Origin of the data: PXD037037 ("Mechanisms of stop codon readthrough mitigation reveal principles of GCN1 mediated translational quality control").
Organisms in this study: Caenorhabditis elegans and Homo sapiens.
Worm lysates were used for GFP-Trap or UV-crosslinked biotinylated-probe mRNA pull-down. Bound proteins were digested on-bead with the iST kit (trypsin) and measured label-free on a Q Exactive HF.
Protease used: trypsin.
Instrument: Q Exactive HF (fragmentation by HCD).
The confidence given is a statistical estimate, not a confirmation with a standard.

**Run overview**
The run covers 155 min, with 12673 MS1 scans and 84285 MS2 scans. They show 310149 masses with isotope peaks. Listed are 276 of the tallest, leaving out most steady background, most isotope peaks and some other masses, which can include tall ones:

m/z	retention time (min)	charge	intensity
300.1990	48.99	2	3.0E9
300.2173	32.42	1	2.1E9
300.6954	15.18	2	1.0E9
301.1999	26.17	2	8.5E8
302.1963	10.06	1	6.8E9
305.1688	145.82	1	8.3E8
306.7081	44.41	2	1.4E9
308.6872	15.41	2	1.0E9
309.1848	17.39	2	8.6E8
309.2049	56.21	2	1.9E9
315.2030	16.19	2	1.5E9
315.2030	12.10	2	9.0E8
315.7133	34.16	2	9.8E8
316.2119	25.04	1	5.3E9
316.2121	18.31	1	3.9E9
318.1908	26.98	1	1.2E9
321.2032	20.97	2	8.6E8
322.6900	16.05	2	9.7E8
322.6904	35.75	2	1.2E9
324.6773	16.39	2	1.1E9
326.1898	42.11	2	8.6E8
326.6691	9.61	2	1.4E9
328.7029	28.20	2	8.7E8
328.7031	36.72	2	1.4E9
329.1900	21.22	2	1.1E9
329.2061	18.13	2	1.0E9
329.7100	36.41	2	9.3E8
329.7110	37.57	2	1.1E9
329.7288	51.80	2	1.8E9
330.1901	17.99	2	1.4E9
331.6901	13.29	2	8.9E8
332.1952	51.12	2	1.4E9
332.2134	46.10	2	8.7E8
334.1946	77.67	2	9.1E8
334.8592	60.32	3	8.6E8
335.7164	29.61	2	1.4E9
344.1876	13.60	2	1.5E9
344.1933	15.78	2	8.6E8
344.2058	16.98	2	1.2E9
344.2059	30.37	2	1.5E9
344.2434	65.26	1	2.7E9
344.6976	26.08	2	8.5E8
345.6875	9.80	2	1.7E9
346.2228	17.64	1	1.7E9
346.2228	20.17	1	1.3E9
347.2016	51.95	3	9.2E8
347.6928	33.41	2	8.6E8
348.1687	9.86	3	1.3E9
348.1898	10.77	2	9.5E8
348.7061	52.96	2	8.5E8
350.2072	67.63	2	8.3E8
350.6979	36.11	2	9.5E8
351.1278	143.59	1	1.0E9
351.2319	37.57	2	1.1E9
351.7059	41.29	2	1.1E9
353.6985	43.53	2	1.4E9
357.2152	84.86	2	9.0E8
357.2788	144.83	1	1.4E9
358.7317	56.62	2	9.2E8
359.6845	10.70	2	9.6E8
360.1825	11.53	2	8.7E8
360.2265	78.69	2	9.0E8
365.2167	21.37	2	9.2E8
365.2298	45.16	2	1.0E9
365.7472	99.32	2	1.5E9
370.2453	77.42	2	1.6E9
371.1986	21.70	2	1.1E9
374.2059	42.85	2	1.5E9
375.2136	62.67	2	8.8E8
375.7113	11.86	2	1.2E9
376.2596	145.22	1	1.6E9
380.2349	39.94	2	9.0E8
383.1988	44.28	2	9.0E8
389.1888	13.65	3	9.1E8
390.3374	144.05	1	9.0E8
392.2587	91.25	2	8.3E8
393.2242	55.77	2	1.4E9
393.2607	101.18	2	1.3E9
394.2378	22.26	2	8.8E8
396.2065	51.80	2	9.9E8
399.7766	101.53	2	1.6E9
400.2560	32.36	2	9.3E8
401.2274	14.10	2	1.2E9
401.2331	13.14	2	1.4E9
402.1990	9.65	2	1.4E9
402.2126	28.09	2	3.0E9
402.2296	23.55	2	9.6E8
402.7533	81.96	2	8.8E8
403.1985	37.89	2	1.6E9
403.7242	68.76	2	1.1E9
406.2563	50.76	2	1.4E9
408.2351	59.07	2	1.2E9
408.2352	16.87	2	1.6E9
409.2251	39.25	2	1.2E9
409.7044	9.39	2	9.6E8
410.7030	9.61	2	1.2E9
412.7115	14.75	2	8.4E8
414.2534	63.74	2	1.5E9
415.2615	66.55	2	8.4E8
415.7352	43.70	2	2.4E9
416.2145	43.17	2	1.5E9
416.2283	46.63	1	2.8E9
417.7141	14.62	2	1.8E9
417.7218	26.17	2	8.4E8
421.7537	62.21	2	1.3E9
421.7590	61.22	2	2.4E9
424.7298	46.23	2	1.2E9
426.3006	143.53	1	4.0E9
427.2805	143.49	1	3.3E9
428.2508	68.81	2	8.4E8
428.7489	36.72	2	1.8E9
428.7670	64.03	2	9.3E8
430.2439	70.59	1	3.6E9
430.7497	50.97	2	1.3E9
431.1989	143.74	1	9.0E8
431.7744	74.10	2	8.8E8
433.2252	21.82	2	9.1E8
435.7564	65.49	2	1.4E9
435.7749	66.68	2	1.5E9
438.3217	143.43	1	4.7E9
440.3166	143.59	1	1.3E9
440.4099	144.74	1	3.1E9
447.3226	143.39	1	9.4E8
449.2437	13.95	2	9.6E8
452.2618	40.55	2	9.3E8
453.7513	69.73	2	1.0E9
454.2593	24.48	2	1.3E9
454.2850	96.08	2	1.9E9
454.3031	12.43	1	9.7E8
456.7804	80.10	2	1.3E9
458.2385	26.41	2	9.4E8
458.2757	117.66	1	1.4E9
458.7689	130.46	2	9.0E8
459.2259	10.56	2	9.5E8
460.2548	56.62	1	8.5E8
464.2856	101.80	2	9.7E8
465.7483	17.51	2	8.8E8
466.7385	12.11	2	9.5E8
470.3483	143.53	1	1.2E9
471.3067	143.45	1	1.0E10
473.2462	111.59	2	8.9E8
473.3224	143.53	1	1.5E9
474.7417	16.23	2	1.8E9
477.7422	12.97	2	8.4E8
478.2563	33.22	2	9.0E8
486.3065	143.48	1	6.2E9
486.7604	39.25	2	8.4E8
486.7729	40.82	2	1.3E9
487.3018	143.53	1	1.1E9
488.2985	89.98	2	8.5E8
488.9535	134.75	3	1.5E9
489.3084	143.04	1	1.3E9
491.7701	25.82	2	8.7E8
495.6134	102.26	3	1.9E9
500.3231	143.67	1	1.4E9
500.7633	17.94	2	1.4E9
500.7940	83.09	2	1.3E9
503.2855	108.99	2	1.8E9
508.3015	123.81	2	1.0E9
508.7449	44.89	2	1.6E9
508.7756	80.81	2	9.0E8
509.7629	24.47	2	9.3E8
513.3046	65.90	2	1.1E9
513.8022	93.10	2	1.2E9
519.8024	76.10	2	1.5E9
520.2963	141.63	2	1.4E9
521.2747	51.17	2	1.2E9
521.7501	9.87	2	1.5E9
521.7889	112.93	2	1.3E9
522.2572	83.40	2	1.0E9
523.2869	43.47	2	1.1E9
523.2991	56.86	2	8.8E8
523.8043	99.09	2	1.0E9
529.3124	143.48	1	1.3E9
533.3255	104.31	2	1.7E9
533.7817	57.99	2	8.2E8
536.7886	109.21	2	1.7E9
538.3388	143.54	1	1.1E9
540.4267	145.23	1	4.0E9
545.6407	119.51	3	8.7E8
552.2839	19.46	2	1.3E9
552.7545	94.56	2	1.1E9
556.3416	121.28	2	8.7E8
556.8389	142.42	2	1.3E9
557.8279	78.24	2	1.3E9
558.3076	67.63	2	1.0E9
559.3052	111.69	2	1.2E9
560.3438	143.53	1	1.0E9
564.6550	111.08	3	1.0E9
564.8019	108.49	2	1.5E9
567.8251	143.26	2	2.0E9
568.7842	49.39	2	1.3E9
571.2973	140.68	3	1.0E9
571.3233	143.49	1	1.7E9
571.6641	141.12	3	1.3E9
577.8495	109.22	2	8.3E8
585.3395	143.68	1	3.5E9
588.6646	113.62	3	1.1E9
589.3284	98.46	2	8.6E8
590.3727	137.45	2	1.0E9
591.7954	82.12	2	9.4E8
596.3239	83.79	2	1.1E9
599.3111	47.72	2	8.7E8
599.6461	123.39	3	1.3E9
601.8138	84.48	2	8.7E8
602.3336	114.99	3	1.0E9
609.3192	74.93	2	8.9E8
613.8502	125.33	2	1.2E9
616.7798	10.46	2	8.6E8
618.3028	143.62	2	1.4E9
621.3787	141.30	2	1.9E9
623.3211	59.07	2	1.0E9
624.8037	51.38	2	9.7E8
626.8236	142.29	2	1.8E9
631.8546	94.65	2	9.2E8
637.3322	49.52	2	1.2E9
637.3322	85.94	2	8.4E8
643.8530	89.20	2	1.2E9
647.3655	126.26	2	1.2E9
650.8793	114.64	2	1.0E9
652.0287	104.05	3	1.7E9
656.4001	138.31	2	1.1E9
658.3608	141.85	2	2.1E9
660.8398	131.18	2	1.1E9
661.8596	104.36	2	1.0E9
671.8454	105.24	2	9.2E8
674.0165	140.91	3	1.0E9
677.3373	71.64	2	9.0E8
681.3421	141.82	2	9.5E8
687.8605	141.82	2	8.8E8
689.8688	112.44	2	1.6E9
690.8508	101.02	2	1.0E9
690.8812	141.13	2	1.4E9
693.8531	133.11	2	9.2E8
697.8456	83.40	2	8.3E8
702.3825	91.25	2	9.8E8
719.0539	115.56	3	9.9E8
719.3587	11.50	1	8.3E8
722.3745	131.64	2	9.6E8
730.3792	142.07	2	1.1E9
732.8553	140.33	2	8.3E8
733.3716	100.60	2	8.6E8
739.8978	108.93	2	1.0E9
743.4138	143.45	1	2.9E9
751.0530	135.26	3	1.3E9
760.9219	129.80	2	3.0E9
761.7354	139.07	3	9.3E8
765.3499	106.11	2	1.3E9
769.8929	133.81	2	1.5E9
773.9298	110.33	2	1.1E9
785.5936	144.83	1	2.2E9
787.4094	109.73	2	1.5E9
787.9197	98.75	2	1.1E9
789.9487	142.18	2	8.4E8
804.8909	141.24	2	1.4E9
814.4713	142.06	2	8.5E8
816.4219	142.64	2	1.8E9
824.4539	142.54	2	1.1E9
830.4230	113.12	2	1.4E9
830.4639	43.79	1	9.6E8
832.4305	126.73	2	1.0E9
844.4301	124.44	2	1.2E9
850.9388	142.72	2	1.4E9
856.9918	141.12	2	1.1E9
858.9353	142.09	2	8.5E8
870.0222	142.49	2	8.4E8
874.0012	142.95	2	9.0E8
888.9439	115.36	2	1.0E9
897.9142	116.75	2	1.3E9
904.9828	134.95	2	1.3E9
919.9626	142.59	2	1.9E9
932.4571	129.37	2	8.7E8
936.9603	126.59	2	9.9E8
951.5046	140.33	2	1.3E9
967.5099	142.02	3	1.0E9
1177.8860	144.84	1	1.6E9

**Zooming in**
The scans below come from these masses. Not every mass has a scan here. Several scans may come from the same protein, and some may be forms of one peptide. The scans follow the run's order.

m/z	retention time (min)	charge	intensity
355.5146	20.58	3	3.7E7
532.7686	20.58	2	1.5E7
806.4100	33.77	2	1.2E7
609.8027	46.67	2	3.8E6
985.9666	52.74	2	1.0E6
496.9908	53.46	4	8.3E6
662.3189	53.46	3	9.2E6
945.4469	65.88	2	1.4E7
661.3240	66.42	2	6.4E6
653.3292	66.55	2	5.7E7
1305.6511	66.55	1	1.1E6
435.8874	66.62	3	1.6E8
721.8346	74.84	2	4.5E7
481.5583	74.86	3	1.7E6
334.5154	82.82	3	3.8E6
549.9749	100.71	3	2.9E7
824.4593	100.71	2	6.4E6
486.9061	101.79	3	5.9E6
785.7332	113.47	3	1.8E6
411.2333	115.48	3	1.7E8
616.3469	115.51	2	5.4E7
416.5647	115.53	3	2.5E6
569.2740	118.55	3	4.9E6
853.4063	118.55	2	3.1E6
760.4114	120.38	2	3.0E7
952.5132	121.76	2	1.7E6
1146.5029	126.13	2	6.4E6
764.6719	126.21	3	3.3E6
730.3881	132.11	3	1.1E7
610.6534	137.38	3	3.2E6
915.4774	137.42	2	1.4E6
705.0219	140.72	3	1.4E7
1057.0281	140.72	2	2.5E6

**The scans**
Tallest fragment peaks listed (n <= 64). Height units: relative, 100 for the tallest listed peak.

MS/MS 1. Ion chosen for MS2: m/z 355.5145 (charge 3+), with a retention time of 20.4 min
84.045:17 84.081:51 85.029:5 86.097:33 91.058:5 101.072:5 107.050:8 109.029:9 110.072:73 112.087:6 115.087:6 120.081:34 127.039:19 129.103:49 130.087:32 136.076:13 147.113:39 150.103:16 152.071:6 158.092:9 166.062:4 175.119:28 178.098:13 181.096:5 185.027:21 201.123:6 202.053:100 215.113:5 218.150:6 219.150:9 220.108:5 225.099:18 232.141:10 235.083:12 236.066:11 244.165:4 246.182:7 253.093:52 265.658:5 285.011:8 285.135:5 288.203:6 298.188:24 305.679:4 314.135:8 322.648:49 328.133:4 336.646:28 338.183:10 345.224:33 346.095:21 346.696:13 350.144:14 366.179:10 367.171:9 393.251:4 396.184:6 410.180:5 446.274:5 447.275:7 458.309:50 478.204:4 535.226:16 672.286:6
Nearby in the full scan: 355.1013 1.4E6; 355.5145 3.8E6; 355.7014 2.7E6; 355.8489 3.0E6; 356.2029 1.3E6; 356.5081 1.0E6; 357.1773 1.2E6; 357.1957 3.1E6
Peptide call: LSC(cam)SSHFVK
Match probability: 85%
Alternative assignments: none
Protein: Olfactory receptor 1L1 (OR1L1, Q8NH94, Homo sapiens)
Annotation:
y1+	147.113
y2+	246.182
y3+	393.251
y4++	265.658
b2+	201.123
b5+	535.226
b6+	672.286
b6++	336.646
b7++	410.180
y1-H2O+	129.103
y1-NH3+	130.087
K-NH3 immonium	84.081
L/I immonium	86.097
H immonium	110.072
F immonium	120.081

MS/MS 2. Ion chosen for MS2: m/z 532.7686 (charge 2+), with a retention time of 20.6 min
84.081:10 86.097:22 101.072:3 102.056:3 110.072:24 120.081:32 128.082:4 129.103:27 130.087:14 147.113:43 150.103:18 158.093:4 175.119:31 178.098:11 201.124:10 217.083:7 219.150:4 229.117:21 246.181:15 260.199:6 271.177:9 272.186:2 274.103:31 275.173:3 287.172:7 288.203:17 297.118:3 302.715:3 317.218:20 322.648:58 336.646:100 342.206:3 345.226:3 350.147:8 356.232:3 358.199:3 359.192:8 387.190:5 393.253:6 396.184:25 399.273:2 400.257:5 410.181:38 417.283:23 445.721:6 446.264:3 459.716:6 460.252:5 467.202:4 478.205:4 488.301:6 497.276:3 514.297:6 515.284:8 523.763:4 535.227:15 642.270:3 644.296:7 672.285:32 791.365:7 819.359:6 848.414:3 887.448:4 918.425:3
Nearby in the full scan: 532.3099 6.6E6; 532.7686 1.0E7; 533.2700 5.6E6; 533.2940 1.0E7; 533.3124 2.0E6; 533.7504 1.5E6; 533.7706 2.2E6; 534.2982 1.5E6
The same neutral mass as scan 1, in a different charge state and at about the same time. Recurring here: that scan's b2+, b5+, b6+, b6++, b7++, y1+, y2+ and y3+.
Peptide call: LSC(cam)SSHFVK
Match probability: 50%
Alternative assignments: none
Protein: Olfactory receptor 1L1 (OR1L1, Q8NH94, Homo sapiens), if the peptide is right
Annotation:
y1+	147.113
y2+	246.181
y3+	393.253
b2+	201.124
b5+	535.227
b6+	672.285
b6++	336.646
b7+	819.359
b7++	410.181
b8+	918.425
b8++	459.716
y1-H2O+	129.103
y1-NH3+	130.087
a7+	791.365
precursor-H2O++	523.763
K-NH3 immonium	84.081
L/I immonium	86.097
H immonium	110.072
F immonium	120.081

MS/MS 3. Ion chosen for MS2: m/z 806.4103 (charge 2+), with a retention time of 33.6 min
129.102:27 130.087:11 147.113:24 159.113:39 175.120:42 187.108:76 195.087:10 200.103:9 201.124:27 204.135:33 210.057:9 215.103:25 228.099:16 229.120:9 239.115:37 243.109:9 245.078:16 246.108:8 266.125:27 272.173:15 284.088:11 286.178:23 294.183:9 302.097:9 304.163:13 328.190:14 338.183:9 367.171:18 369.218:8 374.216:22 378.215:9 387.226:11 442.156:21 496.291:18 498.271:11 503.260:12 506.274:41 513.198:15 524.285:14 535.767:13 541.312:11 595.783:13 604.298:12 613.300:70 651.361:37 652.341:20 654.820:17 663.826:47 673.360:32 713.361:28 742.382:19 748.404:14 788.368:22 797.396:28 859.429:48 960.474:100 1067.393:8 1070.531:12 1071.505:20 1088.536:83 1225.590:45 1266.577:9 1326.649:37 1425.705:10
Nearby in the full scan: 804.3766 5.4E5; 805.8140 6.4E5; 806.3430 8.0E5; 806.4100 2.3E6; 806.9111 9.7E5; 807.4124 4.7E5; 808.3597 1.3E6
Peptide call: SVVTHQTGEGIEQAR
Match probability: 99%
Alternative assignments: none
Protein: Acyl-coenzyme A oxidase acox-1.1 (acox-1.1, O62140) (or a close relative)
Annotation:
y1+	175.120
y3+	374.216
y4+	503.260
y6+	673.360
y8+	859.429
y9+	960.474
y10+	1088.536
y11+	1225.590
y11++	613.300
y12+	1326.649
y12++	663.826
y13+	1425.705
y13++	713.361
b2+	187.108
b3+	286.178
b4+	387.226
b5+	524.285
b6+	652.341
y10-H2O+	1070.531
y10-NH3+	1071.505
y10-H2O++	535.767
y11-H2O++	604.298
y12-H2O++	654.820
b4-H2O+	369.218
b5-H2O+	506.274
a2+	159.113
a5+	496.291
precursor-H2O++	797.396
int QA	200.103
int VT	201.124
int TH	239.115
int HQ	266.125
int VTH	338.183
int THQ	367.171

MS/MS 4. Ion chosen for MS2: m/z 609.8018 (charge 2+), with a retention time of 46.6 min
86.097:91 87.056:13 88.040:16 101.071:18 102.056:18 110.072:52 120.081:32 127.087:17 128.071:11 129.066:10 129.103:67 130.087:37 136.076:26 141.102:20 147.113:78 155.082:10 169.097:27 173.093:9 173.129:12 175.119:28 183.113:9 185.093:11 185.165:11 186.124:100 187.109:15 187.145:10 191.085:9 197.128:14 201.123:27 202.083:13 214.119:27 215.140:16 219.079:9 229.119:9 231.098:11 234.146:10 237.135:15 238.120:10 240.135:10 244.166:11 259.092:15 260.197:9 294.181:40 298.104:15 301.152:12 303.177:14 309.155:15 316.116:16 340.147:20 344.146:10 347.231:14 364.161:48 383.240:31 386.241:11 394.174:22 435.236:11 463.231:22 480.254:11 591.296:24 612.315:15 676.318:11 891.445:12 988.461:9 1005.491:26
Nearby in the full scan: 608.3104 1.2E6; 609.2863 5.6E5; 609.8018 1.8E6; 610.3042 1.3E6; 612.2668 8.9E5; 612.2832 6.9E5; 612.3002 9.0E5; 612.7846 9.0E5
Peptide call: NVNSNVEDSLK
Match probability: 99%
Alternative assignments: none
Protein: hydroxymethylglutaryl-CoA lyase (CELE_Y71G12B.10, Q95XN1)
Annotation:
y1+	147.113
y2+	260.197
y3+	347.231
y5+	591.296
y8+	891.445
y9+	1005.491
b2+	214.119
y1-H2O+	129.103
y1-NH3+	130.087
y9-NH3+	988.461
a1+	87.056
a2+	186.124
int VNS	301.152
int VED	344.146
L/I immonium	86.097
D immonium	88.040
E immonium	102.056

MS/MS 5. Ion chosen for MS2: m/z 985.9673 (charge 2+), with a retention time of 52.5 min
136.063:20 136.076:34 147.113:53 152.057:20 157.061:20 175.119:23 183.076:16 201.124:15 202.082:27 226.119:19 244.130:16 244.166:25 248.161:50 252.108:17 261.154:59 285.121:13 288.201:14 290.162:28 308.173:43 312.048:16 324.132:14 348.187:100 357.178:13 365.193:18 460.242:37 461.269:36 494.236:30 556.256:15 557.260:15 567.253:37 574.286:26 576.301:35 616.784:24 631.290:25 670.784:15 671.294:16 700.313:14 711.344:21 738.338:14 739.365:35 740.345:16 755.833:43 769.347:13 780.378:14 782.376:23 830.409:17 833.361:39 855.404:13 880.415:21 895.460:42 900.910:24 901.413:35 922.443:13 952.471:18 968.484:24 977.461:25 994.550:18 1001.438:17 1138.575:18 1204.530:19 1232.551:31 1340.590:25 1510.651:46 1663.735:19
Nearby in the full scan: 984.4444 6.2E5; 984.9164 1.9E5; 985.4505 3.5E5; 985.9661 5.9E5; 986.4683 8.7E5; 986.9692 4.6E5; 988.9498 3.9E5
Peptide call: GIHGEHSDSVGGVYDISNK
Match probability: 99%
Alternative assignments: none
Protein: arginine kinase (CELE_F32B5.1, O01854)
Annotation:
y1+	147.113
y2+	261.154
y3+	348.187
y4+	461.269
y5+	576.301
y6+	739.365
y8+	895.460
y9+	952.471
y11+	1138.575
y16+	1663.735
y17++	900.910
b3+	308.173
b4+	365.193
b5+	494.236
b6+	631.290
b8+	833.361
b12++	567.253
b13+	1232.551
b13++	616.784
b15+	1510.651
b15++	755.833
y2-NH3+	244.130
b3-H2O+	290.162
b7-H2O+	700.313
b10-H2O+	1001.438
precursor-NH3++	977.461
int IS	201.124
int SN	202.082
int HGE	324.132
Y immonium	136.076
y17++ isotope	901.413

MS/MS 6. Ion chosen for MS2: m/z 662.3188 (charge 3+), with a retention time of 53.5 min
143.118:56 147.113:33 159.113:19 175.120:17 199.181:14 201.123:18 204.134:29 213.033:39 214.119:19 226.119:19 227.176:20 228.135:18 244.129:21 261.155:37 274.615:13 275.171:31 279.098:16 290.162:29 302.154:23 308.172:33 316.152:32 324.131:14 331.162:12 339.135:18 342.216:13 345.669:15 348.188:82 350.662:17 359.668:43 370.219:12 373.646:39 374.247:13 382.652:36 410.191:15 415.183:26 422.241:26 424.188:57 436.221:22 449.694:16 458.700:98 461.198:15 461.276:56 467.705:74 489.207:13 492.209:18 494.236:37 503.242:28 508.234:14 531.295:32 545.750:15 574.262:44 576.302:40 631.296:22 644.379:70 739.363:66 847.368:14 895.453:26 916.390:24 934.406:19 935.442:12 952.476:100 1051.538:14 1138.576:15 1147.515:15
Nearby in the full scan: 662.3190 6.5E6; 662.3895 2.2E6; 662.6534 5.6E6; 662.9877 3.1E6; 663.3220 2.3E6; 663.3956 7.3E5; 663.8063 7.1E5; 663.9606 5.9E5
Peptide call: GIHGEHSESVGGVYDISNK
Match probability: 99%
Alternative assignments: none
Protein: a variant or close relative of arginine kinase (CELE_F32B5.1, O01854)
Annotation:
y1+	147.113
y2+	261.155
y3+	348.188
y4+	461.276
y5+	576.302
y6+	739.363
y8+	895.453
y9+	952.476
y10+	1051.538
y11+	1138.576
b3+	308.172
b5+	494.236
b6+	631.296
b6++	316.152
b7++	359.668
b8+	847.368
b8++	424.188
b9+	934.406
b9++	467.705
b11++	545.750
b12+	1147.515
b12++	574.262
y2-NH3+	244.129
y3-NH3+	331.162
y9-NH3+	935.442
b3-H2O+	290.162
b7-H2O++	350.662
b8-H2O++	415.183
b9-H2O+	916.390
b9-H2O++	458.700
b10-H2O++	508.234
a2+	143.118
int IS	201.123
int VGG	214.119
int YD	279.098
int HGE	324.131

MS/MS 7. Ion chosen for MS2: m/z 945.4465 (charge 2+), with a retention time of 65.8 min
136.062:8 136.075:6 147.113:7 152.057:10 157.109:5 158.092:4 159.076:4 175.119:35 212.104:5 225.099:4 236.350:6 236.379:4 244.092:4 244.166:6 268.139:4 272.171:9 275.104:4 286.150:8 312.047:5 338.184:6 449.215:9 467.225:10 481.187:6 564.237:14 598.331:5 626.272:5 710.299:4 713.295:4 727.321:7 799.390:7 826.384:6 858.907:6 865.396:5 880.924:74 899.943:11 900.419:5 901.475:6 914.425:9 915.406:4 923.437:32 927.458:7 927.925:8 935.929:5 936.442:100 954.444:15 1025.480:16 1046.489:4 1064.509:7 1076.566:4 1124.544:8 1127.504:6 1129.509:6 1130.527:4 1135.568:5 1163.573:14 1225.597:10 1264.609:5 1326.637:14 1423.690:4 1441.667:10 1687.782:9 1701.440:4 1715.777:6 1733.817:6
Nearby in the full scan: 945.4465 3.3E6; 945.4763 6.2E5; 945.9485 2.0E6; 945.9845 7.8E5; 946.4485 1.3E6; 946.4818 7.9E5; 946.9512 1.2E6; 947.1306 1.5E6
Peptide call: EYRDTTVAGAVTQC(cam)YR
Match probability: 99%
Alternative assignments: none
Protein: Large ribosomal subunit protein eL20 (rpl-18A, O44480)
Annotation:
y1+	175.119
y2+	338.184
y4+	626.272
y5+	727.321
y6+	826.384
y8+	954.444
y9+	1025.480
y10+	1124.544
y11+	1225.597
y12+	1326.637
y13+	1441.667
y14++	799.390
y15++	880.924
b3+	449.215
b4+	564.237
b7+	865.396
b8+	936.442
b10+	1064.509
b11+	1163.573
b12+	1264.609
b15+	1715.777
y1-H2O+	157.109
y1-NH3+	158.092
y3-NH3+	481.187
y5-NH3+	710.299
y13-H2O+	1423.690
b2-H2O+	275.104
b10-H2O+	1046.489
a11+	1135.568
a15+	1687.782
Y immonium	136.075

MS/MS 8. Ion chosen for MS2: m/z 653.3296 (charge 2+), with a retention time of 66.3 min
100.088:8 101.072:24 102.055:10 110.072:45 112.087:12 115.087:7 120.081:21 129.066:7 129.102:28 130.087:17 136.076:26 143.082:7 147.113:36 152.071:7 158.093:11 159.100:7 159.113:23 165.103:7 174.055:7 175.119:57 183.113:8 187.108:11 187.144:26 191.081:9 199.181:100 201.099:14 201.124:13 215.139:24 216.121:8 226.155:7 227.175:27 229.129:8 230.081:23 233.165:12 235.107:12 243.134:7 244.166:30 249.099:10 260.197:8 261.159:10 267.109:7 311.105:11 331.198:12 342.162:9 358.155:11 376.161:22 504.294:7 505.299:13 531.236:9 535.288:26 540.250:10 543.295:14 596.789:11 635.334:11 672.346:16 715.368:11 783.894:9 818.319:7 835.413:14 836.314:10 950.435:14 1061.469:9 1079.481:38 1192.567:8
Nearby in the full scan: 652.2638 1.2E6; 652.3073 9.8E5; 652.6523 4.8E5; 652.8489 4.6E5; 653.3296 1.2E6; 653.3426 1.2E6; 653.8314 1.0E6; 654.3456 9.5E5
Peptide call: IIEDYHGFSPK
Match probability: 99%
Alternative assignments: none
Protein: arginine kinase (CELE_F32B5.1, O01854)
Annotation:
y1+	147.113
y2+	244.166
y3+	331.198
y5+	535.288
y6+	672.346
y7+	835.413
y8+	950.435
y9+	1079.481
y9++	540.250
y10+	1192.567
y10++	596.789
b2+	227.175
y1-H2O+	129.102
y1-NH3+	130.087
y2-H2O+	226.155
y9-H2O+	1061.469
y9-H2O++	531.236
a2+	199.181
int IE-CO	215.139
int FS	235.107
int IE	243.134
E immonium	102.055
H immonium	110.072
F immonium	120.081
Y immonium	136.076

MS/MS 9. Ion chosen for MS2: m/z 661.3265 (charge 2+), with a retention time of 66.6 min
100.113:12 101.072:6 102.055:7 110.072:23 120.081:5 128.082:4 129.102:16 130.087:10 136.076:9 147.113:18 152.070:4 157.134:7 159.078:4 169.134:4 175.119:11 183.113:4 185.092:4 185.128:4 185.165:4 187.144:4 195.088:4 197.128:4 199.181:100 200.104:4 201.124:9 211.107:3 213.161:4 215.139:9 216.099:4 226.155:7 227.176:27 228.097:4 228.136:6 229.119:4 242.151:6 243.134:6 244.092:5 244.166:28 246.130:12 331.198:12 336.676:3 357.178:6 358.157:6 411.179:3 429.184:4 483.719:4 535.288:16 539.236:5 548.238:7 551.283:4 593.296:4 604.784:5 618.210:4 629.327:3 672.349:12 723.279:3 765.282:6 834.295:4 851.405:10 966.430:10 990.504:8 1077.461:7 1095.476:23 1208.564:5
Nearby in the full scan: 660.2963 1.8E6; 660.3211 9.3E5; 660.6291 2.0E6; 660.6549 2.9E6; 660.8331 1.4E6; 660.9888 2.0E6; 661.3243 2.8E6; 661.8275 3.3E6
Peptide call: no peptide assigned

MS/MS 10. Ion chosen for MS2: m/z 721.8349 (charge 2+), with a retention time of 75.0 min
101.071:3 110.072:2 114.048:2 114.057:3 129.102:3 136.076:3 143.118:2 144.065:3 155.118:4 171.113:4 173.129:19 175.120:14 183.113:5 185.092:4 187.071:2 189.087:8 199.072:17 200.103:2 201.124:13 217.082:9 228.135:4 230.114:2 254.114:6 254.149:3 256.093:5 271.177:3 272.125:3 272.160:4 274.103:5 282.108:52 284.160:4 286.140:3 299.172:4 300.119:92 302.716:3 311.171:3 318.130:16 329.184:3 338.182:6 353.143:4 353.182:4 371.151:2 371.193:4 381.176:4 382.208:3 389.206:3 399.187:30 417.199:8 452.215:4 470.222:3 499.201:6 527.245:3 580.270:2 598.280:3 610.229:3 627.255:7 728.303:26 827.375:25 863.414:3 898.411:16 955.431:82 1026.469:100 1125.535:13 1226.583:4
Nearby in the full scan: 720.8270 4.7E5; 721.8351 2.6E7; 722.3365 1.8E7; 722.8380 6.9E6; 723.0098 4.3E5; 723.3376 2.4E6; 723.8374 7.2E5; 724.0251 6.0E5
Peptide call: DTTVAGAVTQ(deam)C(cam)YR
Match probability: 95%
Alternative assignments: none
Protein: Large ribosomal subunit protein eL20 (rpl-18A, O44480)
Annotation:
y1+	175.120
y2+	338.182
y4+	627.255
y5+	728.303
y6+	827.375
y7+	898.411
y8+	955.431
y9+	1026.469
y10+	1125.535
y11+	1226.583
b2+	217.082
b3+	318.130
b4+	417.199
y4-NH3+	610.229
b2-H2O+	199.072
b3-H2O+	300.119
b4-H2O+	399.187
b5-H2O+	470.222
b6-H2O+	527.245
b7-H2O+	598.280
a2+	189.087
a4+	389.206
int VA-CO	143.118
int VA	171.113
int TV-CO	173.129
int TV-H2O	183.113
int AGA	200.103
int TV	201.124
int VAG	228.135
int TVA-H2O	254.149
int TVA	272.160
int VAGA	299.172
int TVAG	329.184
Y immonium	136.076

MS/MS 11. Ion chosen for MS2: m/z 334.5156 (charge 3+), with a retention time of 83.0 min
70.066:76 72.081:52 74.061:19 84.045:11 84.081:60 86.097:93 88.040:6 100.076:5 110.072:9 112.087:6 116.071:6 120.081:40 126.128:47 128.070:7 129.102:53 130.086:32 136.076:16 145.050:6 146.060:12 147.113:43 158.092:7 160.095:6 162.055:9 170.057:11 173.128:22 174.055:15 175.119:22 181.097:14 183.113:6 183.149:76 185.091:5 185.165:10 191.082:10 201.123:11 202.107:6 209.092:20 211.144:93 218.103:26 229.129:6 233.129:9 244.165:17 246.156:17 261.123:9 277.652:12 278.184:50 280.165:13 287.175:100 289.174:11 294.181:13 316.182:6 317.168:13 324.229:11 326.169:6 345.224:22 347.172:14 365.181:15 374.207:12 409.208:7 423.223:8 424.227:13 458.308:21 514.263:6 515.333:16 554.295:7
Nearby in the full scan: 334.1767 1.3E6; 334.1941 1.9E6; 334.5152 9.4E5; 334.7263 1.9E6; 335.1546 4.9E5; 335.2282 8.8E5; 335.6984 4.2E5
Peptide call: none found

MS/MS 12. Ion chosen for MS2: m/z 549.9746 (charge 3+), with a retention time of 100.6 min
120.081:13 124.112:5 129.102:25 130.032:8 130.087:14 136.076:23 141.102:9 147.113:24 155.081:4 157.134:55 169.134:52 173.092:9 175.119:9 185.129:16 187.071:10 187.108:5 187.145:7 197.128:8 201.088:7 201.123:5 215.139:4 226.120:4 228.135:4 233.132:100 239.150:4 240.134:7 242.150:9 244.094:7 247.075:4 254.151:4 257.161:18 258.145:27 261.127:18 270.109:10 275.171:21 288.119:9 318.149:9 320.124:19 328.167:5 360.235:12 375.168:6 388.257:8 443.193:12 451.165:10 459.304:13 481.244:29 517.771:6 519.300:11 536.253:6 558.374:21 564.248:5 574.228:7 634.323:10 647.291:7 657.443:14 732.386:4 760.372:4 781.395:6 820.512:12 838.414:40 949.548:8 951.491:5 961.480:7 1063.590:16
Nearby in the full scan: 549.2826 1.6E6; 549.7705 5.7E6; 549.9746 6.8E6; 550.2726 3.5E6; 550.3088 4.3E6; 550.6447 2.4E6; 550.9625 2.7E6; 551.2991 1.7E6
Peptide call: ALGETLNEYVVVGRK
Match probability: 99%
Alternative assignments: none
Protein: Large ribosomal subunit protein eL20 (rpl-18A, O44480)
Annotation:
y1+	147.113
y3+	360.235
y4+	459.304
y5+	558.374
y6+	657.443
y7+	820.512
y8+	949.548
y9+	1063.590
b2+	185.129
b3+	242.150
y1-H2O+	129.102
y1-NH3+	130.087
a2+	157.134
int GET-H2O	270.109
int GET	288.119
Y immonium	136.076

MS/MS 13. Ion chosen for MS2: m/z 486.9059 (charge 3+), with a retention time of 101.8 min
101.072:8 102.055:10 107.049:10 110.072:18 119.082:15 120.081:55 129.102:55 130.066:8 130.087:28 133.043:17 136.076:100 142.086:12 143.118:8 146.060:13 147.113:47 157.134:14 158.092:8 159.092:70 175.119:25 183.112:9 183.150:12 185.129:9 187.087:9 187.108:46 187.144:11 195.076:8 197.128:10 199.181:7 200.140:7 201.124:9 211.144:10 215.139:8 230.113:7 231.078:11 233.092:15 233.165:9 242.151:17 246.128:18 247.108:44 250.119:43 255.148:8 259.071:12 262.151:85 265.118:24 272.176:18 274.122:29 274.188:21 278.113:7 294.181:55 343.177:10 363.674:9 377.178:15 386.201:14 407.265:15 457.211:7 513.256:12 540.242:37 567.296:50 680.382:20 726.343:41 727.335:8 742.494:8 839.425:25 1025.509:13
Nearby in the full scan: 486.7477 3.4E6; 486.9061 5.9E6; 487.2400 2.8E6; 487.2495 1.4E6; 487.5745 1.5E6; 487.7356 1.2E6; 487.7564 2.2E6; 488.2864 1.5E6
Peptide call: NYGVWLK(cm)YDSR
Match probability: 75%
Alternative assignments: none
Protein: Large ribosomal subunit protein eL20 (rpl-18A, O44480), if the peptide is right
Annotation:
y1+	175.119
y2+	262.151
y3+	377.178
y4+	540.242
y5+	726.343
y5++	363.674
y6+	839.425
y7+	1025.509
y7++	513.256
b2+	278.113
y1-NH3+	158.092
a2+	250.119
int GVW	343.177
Y immonium	136.076
W immonium	159.092

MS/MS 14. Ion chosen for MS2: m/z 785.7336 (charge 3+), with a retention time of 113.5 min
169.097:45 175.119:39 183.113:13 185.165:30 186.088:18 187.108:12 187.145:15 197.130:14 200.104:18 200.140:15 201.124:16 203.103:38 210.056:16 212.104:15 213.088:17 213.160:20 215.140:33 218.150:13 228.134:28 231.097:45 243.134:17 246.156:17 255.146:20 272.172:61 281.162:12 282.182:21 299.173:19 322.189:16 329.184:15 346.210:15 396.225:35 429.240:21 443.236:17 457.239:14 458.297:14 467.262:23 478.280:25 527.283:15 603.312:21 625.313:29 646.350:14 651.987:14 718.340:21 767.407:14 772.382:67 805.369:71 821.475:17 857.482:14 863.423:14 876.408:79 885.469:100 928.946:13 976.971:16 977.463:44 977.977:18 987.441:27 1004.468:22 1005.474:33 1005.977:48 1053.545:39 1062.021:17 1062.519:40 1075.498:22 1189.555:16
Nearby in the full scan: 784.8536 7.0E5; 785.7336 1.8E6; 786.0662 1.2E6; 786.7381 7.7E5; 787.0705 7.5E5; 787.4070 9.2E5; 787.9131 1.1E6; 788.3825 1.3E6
Peptide call: ALHGVM(ox)FIPALNAQASDEQQAK
Match probability: 99%
Alternative assignments: none
Protein: Acyl-coenzyme A oxidase acox-1.1 (acox-1.1, O62140)
Annotation:
y2+	218.150
y3+	346.210
y5+	603.312
y6+	718.340
y7+	805.369
y8+	876.408
y9+	1004.468
y10+	1075.498
y11+	1189.555
b3+	322.189
b5+	478.280
b6+	625.313
b7+	772.382
b8+	885.469
b8++	443.236
b10+	1053.545
b10++	527.283
y2-H2O+	200.140
y2-NH3+	201.124
y3-NH3+	329.184
y4-NH3+	457.239
y9-NH3+	987.441
b8-CH4SO+	821.475
b15-NH3++	767.407
int PA	169.097
int NA	186.088
int AQ	200.104
int LN	228.134
int IPA	282.182
int ALN	299.173
int PALN	396.225
int PALNA	467.262

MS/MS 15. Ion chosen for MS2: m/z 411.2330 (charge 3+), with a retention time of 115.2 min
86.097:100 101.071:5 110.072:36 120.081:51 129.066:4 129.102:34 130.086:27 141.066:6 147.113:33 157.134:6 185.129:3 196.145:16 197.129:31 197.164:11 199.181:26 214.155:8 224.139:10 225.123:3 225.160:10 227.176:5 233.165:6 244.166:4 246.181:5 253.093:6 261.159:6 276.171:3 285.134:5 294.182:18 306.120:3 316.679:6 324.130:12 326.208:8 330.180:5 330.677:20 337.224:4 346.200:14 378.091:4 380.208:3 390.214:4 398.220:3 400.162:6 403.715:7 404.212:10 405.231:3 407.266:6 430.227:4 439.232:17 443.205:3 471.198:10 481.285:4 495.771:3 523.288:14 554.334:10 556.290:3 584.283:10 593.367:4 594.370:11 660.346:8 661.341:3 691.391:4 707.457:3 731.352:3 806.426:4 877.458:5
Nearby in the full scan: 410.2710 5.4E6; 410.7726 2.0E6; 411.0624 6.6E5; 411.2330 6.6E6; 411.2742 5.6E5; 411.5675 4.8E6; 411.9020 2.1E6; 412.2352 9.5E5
Peptide call: QLIADHFLFK
Match probability: 99%
Alternative assignments: none
Protein: arginine kinase (CELE_F32B5.1, O01854)
Annotation:
y1+	147.113
y2+	294.182
y3+	407.266
y4+	554.334
y5+	691.391
y5++	346.200
y6+	806.426
y6++	403.715
y7+	877.458
y7++	439.232
y8++	495.771
y1-H2O+	129.102
y1-NH3+	130.086
y2-H2O+	276.171
y7-H2O++	430.227
b2-H2O+	224.139
b2-NH3+	225.123
b3-H2O+	337.224
b5-H2O+	523.288
b6-H2O+	660.346
b6-H2O++	330.677
b7-H2O++	404.212
a1+	101.071
a2+	214.155
precursor-H2O+++	405.231
int IA-CO	157.134
int IA	185.129
int LI-CO	199.181
int LI	227.176
int FL-CO	233.165
int DH	253.093
int FL	261.159
int HF	285.134
int ADH	324.130
int HFL	398.220
int DHF	400.162
int ADHF	471.198
L/I immonium	86.097
H immonium	110.072
F immonium	120.081

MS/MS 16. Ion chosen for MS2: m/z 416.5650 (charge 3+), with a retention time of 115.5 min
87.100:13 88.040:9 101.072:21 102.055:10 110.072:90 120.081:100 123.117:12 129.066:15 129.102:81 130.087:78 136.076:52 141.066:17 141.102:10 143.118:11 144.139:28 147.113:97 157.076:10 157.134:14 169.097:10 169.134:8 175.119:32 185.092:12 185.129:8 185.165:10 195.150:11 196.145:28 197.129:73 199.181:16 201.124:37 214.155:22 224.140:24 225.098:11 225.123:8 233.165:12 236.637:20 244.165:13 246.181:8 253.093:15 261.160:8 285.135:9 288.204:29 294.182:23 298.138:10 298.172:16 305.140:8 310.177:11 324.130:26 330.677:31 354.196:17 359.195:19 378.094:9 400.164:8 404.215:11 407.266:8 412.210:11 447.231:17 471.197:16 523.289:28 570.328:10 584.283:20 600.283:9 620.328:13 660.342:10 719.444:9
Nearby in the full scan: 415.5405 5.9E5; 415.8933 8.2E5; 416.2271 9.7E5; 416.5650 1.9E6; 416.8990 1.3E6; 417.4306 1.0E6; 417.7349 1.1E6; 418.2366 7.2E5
Peptide call: QLIADH(ox)FLFK
Match probability: 35%
Alternative assignments: none
Protein: arginine kinase (CELE_F32B5.1, O01854), if the peptide is right
Annotation:
y1+	147.113
y2+	294.182
y3+	407.266
y5++	354.196
y7++	447.231
y1-H2O+	129.102
y1-NH3+	130.087
b2-H2O+	224.140
b2-NH3+	225.123
b5-H2O+	523.289
b7-H2O++	412.210
a1+	101.072
a2+	214.155
D immonium	88.040
H immonium	110.072
F immonium	120.081

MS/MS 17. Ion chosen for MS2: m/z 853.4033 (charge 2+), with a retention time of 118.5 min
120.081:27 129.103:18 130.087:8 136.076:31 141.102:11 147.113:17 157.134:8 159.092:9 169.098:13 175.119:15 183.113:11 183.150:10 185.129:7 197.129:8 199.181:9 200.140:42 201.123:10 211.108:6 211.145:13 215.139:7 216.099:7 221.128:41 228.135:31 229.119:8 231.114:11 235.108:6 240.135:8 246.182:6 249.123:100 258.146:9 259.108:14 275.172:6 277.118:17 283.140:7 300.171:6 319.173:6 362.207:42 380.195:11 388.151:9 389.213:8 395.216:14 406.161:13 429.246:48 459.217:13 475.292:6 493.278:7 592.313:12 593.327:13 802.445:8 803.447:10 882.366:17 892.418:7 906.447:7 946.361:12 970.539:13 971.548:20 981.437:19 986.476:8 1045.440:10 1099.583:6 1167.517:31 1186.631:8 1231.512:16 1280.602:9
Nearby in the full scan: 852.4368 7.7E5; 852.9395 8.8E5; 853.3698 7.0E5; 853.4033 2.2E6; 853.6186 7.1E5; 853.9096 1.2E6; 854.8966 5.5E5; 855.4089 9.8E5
Peptide call: TFLIWVNEEDHM(ox)R
Match probability: 99%
Alternative assignments: none
Protein: arginine kinase (CELE_F32B5.1, O01854)
Annotation:
y1+	175.119
y3+	459.217
y7+	946.361
y8+	1045.440
y9+	1231.512
b2+	249.123
b3+	362.207
b4+	475.292
y3-CH4SO+	395.216
y7-CH4SO+	882.366
y8-CH4SO+	981.437
y9-CH4SO+	1167.517
y10-CH4SO+	1280.602
b2-H2O+	231.114
a2+	221.128
F immonium	120.081
W immonium	159.092

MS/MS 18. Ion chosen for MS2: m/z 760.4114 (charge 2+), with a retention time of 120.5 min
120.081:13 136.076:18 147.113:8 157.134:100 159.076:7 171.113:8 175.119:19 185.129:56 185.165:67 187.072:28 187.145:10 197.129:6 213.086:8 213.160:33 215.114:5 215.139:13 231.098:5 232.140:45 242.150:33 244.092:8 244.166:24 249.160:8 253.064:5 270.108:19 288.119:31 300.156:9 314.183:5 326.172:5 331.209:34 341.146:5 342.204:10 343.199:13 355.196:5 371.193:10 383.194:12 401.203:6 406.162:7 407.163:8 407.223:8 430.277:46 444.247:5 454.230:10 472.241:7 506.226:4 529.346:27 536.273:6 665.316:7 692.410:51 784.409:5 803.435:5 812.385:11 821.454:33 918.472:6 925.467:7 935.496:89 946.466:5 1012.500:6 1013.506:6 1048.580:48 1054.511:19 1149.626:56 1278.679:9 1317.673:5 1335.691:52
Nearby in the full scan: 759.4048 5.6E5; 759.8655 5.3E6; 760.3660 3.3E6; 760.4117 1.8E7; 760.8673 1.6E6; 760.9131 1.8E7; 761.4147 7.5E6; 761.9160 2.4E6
Against scan 12, the neutral mass is about 128.09 Da lighter. The peaks in common include that scan's b2+ and b3+. Moved by the same mass: that scan's y3+ to 232.140 (y2+ here), y4+ to 331.209 (y3+ here), y5+ to 430.277 (y4+ here), y6+ to 529.346 (y5+ here), y7+ to 692.410 (y6+ here).
Peptide call: ALGETLNEYVVVGR
Match probability: 99%
Alternative assignments: none
Protein: Large ribosomal subunit protein eL20 (rpl-18A, O44480)
Annotation:
y1+	175.119
y2+	232.140
y3+	331.209
y4+	430.277
y5+	529.346
y6+	692.410
y7+	821.454
y8+	935.496
y9+	1048.580
y10+	1149.626
y11+	1278.679
y12+	1335.691
b2+	185.129
b3+	242.150
b4+	371.193
b5+	472.241
y2-NH3+	215.114
y3-NH3+	314.183
y7-H2O+	803.435
y8-NH3+	918.472
y12-H2O+	1317.673
b5-H2O+	454.230
a2+	157.134
a4+	343.199
a5+	444.247
int GE-CO	159.076
int LG	171.113
int GE	187.072
int TL-CO	187.145
int TL-H2O	197.129
int ET-H2O	213.086
int TL	215.139
int ET	231.098
int NE	244.092
int GET-H2O	270.108
int GET	288.119
int LGE	300.156
int LGET	401.203
int NEYV	506.226
Y immonium	136.076

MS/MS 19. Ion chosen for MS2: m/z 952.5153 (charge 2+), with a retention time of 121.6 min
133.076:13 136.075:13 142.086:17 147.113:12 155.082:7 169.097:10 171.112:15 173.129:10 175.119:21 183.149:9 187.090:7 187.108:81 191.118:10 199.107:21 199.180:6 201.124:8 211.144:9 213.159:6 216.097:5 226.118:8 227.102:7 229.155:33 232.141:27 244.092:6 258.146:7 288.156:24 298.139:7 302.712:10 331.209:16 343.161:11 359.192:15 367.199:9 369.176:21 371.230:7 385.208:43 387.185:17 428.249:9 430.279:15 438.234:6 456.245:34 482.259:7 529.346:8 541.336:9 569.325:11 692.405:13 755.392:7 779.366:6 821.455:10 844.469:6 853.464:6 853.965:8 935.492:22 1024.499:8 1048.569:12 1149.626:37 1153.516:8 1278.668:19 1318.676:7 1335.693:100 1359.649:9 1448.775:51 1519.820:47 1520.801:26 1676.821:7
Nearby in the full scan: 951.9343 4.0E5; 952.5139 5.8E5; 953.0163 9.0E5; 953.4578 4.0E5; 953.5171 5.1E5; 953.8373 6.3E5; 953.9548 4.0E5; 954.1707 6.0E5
Against scan 18, the neutral mass is about 384.21 Da heavier. Recurring here: that scan's y5+, y6+, y7+, y8+, y9+, y10+, y11+ and y12+. Shifted by that mass: that scan's b2+ to 569.325 (b5+ here), b4+ to 755.392 (b7+ here).
Peptide call: PTK(cm)ALGETLNEYVVVGR
Match probability: 75%
Alternative assignments: none
Protein: Large ribosomal subunit protein eL20 (rpl-18A, O44480), if the peptide is right
Annotation:
y1+	175.119
y2+	232.141
y3+	331.209
y4+	430.279
y5+	529.346
y6+	692.405
y7+	821.455
y8+	935.492
y9+	1048.569
y10+	1149.626
y11+	1278.668
y12+	1335.693
y13+	1448.775
y14+	1519.820
y15++	853.464
b2+	199.107
b3+	385.208
b4+	456.245
b5+	569.325
b7+	755.392
y12-NH3+	1318.676
b3-H2O+	367.199
b4-H2O+	438.234
a2+	171.112
a4+	428.249
a5+	541.336
int NE-CO	216.097
int NE	244.092
int K(cm)A	258.146
int TK(cm)	288.156
int TK(cm)A	359.192
int K(cm)AL	371.230
Y immonium	136.075
y15++ isotope	853.965

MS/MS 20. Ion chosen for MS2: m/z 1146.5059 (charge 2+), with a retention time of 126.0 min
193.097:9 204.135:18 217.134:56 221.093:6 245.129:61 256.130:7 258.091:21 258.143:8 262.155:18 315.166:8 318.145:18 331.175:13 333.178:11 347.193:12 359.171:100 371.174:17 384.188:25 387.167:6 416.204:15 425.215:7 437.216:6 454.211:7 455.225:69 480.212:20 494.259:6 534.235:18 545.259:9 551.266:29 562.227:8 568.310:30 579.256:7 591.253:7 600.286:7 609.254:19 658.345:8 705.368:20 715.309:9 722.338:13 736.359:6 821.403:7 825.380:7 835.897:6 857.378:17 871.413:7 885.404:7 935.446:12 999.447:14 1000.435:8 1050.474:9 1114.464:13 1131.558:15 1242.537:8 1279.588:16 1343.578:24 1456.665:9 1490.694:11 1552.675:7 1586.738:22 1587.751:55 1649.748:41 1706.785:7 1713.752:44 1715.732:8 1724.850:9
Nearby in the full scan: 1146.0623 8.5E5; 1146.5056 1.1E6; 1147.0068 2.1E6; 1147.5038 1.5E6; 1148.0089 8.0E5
Peptide call: GYPFNPC(cam)LTQDNYLEM(ox)EGK
Match probability: 99%
Alternative assignments: none
Protein: arginine kinase (CELE_F32B5.1, O01854)
Annotation:
y2+	204.135
y3+	333.178
y4+	480.212
y5+	609.254
y6+	722.338
y7+	885.404
y8+	999.447
y9+	1114.464
y10+	1242.537
y11+	1343.578
y12+	1456.665
y14+	1713.752
y14++	857.378
b2+	221.093
b3+	318.145
b5+	579.256
b9+	1050.474
y3-H2O+	315.166
y5-CH4SO+	545.259
y5-H2O+	591.253
y6-CH4SO+	658.345
y7-CH4SO+	821.403
y8-CH4SO+	935.446
y11-CH4SO+	1279.588
y14-CH4SO+	1649.748
y14-CH4SO++	825.380
b5-NH3+	562.227
b13-H2O+	1552.675
a2+	193.097
a5+	551.266
int PFN	359.171
int PC(cam)L	371.174
int PC(cam)LTQ	600.286
int PC(cam)LTQD	715.309

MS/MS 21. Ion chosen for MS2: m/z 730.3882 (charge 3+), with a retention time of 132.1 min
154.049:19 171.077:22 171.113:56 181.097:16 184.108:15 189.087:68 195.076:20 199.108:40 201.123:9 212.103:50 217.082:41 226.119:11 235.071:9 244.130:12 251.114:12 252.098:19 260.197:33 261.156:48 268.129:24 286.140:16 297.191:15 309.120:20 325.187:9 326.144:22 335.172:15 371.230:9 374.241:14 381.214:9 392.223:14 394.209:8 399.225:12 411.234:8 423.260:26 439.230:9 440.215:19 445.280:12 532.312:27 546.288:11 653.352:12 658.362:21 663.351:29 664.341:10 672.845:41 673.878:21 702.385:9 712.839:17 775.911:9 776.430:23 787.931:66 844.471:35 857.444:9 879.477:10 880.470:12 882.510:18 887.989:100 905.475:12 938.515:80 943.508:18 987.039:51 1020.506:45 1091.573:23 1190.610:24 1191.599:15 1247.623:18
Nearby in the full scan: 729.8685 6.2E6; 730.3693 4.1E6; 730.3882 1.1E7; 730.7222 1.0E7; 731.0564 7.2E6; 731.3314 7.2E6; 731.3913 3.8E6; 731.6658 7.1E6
Peptide call: SEPTSLIDRVPNGGITEYIK
Match probability: 99%
Alternative assignments: none
Protein: Acyl-coenzyme A oxidase acox-1.1 (acox-1.1, O62140)
Annotation:
y2+	260.197
y3+	423.260
y5+	653.352
y8+	880.470
y10+	1091.573
y10++	546.288
y12++	673.878
y14++	787.931
y15++	844.471
y16++	887.989
y17++	938.515
y18++	987.039
y18+++	658.362
b2+	217.082
y16-NH3++	879.477
a2+	189.087
a3+	286.140
int PNGG	326.144
int PTSL	399.225
int PNGGI	439.230

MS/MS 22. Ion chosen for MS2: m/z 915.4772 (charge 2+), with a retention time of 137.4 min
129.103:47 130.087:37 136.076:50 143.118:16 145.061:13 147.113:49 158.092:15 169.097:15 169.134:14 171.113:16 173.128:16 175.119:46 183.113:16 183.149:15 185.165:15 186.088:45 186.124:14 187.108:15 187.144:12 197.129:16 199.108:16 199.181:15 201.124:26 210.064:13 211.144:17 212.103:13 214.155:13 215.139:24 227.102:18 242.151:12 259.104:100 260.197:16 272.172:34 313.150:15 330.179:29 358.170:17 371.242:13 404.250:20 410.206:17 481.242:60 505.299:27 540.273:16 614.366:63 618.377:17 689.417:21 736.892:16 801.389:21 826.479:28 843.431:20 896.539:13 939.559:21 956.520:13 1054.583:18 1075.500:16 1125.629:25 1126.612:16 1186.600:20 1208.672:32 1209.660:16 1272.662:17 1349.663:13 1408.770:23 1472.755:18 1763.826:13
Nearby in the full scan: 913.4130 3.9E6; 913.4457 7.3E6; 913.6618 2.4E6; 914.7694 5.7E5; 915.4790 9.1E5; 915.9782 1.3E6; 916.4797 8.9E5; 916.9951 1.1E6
Peptide call: SGNVSLM(ox)ADLHALTSGLK
Match probability: 99%
Alternative assignments: none
Protein: Acyl-coenzyme A oxidase acox-1.1 (acox-1.1, O62140)
Annotation:
y1+	147.113
y2+	260.197
y4+	404.250
y5+	505.299
y6+	618.377
y7+	689.417
y8+	826.479
y9+	939.559
y10+	1054.583
y11+	1125.629
y12+	1272.662
y14+	1472.755
y14++	736.892
b2+	145.061
b3+	259.104
b4+	358.170
y1-H2O+	129.103
y1-NH3+	130.087
y14-CH4SO+	1408.770
b6-H2O+	540.273
a4+	330.179

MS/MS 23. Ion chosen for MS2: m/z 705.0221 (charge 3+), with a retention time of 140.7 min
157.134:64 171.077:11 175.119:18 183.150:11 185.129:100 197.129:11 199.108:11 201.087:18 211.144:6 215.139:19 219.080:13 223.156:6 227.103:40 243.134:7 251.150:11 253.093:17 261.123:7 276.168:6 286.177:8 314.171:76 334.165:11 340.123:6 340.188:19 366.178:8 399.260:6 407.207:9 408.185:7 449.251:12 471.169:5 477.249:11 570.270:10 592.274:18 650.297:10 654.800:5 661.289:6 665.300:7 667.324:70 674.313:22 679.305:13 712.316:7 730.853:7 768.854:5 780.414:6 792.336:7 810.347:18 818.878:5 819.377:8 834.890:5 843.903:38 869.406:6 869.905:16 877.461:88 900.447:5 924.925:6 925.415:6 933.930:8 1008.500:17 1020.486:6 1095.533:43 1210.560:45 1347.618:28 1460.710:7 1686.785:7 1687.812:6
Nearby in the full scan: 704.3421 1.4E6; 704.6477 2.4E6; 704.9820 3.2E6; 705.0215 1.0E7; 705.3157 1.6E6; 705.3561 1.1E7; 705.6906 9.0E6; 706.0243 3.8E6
Peptide call: LAEIPELHDSMPLPYMTR
Match probability: 99%
Alternative assignments: none
Protein: Acyl-coenzyme A oxidase acox-1.1 (acox-1.1, O62140)
Annotation:
y1+	175.119
y2+	276.168
y3+	407.207
y4+	570.270
y5+	667.324
y5++	334.165
y6+	780.414
y7+	877.461
y8+	1008.500
y9+	1095.533
y10+	1210.560
y11+	1347.618
y11++	674.313
y12+	1460.710
y12++	730.853
y14+	1686.785
y14++	843.903
y15++	900.447
b2+	185.129
b3+	314.171
y5-NH3+	650.297
y14-H2O++	834.890
a2+	157.134
a3+	286.177
int IP-CO	183.150
int PE-CO	199.108
int AE	201.087
int IP	211.144
int EI-CO	215.139
int SM	219.080
int LH-CO	223.156
int PE	227.103
int EI	243.134
int LH	251.150
int HD	253.093
int PY	261.123
int HDS	340.123
int EIP	340.188
int LHD	366.178
int HDSM	471.169
int PELH	477.249
int PELHD	592.274
int PELHDS	679.305

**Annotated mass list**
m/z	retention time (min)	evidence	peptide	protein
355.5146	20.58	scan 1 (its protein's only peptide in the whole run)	LSC(cam)SSHFVK	OR1L1 (rests on one peptide)
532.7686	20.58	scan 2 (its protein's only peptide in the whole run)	LSC(cam)SSHFVK (uncertain)	OR1L1, if the peptide is right (rests on one peptide)
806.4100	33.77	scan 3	SVVTHQTGEGIEQAR	acox-1.1 (or a close relative)
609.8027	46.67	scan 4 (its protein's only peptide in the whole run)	NVNSNVEDSLK	hydroxymethylglutaryl-CoA lyase (Q95XN1) (rests on one peptide)
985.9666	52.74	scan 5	GIHGEHSDSVGGVYDISNK	arginine kinase (O01854)
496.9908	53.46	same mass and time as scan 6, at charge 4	GIHGEHSESVGGVYDISNK	a variant or close relative of arginine kinase (O01854)
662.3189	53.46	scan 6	GIHGEHSESVGGVYDISNK	a variant or close relative of arginine kinase (O01854)
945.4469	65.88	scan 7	EYRDTTVAGAVTQC(cam)YR	rpl-18A
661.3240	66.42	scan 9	unlabelled	-
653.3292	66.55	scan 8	IIEDYHGFSPK	arginine kinase (O01854)
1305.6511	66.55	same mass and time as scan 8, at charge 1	IIEDYHGFSPK	arginine kinase (O01854)
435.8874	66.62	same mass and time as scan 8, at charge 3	IIEDYHGFSPK	arginine kinase (O01854)
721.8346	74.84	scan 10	DTTVAGAVTQ(deam)C(cam)YR	rpl-18A
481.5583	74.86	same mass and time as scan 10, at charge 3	DTTVAGAVTQ(deam)C(cam)YR	rpl-18A
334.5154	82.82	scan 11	unlabelled	-
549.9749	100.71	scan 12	ALGETLNEYVVVGRK	rpl-18A
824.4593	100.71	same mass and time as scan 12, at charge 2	ALGETLNEYVVVGRK	rpl-18A
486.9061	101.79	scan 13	NYGVWLK(cm)YDSR (uncertain)	rpl-18A, if the peptide is right
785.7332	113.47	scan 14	ALHGVM(ox)FIPALNAQASDEQQAK	acox-1.1
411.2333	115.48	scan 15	QLIADHFLFK	arginine kinase (O01854)
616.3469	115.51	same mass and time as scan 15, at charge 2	QLIADHFLFK	arginine kinase (O01854)
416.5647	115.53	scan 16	QLIADH(ox)FLFK (only a guess)	arginine kinase (O01854), if the peptide is right
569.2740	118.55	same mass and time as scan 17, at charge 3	TFLIWVNEEDHM(ox)R	arginine kinase (O01854)
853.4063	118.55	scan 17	TFLIWVNEEDHM(ox)R	arginine kinase (O01854)
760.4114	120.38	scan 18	ALGETLNEYVVVGR	rpl-18A
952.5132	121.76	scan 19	PTK(cm)ALGETLNEYVVVGR (uncertain)	rpl-18A, if the peptide is right
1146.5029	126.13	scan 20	GYPFNPC(cam)LTQDNYLEM(ox)EGK	arginine kinase (O01854)
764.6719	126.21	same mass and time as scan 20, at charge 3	GYPFNPC(cam)LTQDNYLEM(ox)EGK	arginine kinase (O01854)
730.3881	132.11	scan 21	SEPTSLIDRVPNGGITEYIK	acox-1.1
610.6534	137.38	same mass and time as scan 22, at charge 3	SGNVSLM(ox)ADLHALTSGLK	acox-1.1
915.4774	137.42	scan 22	SGNVSLM(ox)ADLHALTSGLK	acox-1.1
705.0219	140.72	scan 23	LAEIPELHDSMPLPYMTR	acox-1.1
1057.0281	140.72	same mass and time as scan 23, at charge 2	LAEIPELHDSMPLPYMTR	acox-1.1

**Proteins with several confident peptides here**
- Scans 3, 14, 21, 22 and 23: 5 peptides of Acyl-coenzyme A oxidase acox-1.1 (acox-1.1, O62140). These scans cover residues 51-68, 114-135, 374-406 and 474-493 of its 674 residues. 1 of the peptides could also come from a close relative.
- Scans 5, 6, 8, 15, 17 and 20: 6 peptides of arginine kinase (CELE_F32B5.1, O01854) or of its close relatives. Scan 16 may belong here too.
- Scans 7, 10, 12 and 18: 4 peptides of Large ribosomal subunit protein eL20 (rpl-18A, O44480). These scans cover residues 5-19 and 99-114 of its 180 residues. Scans 13 and 19 may belong here too.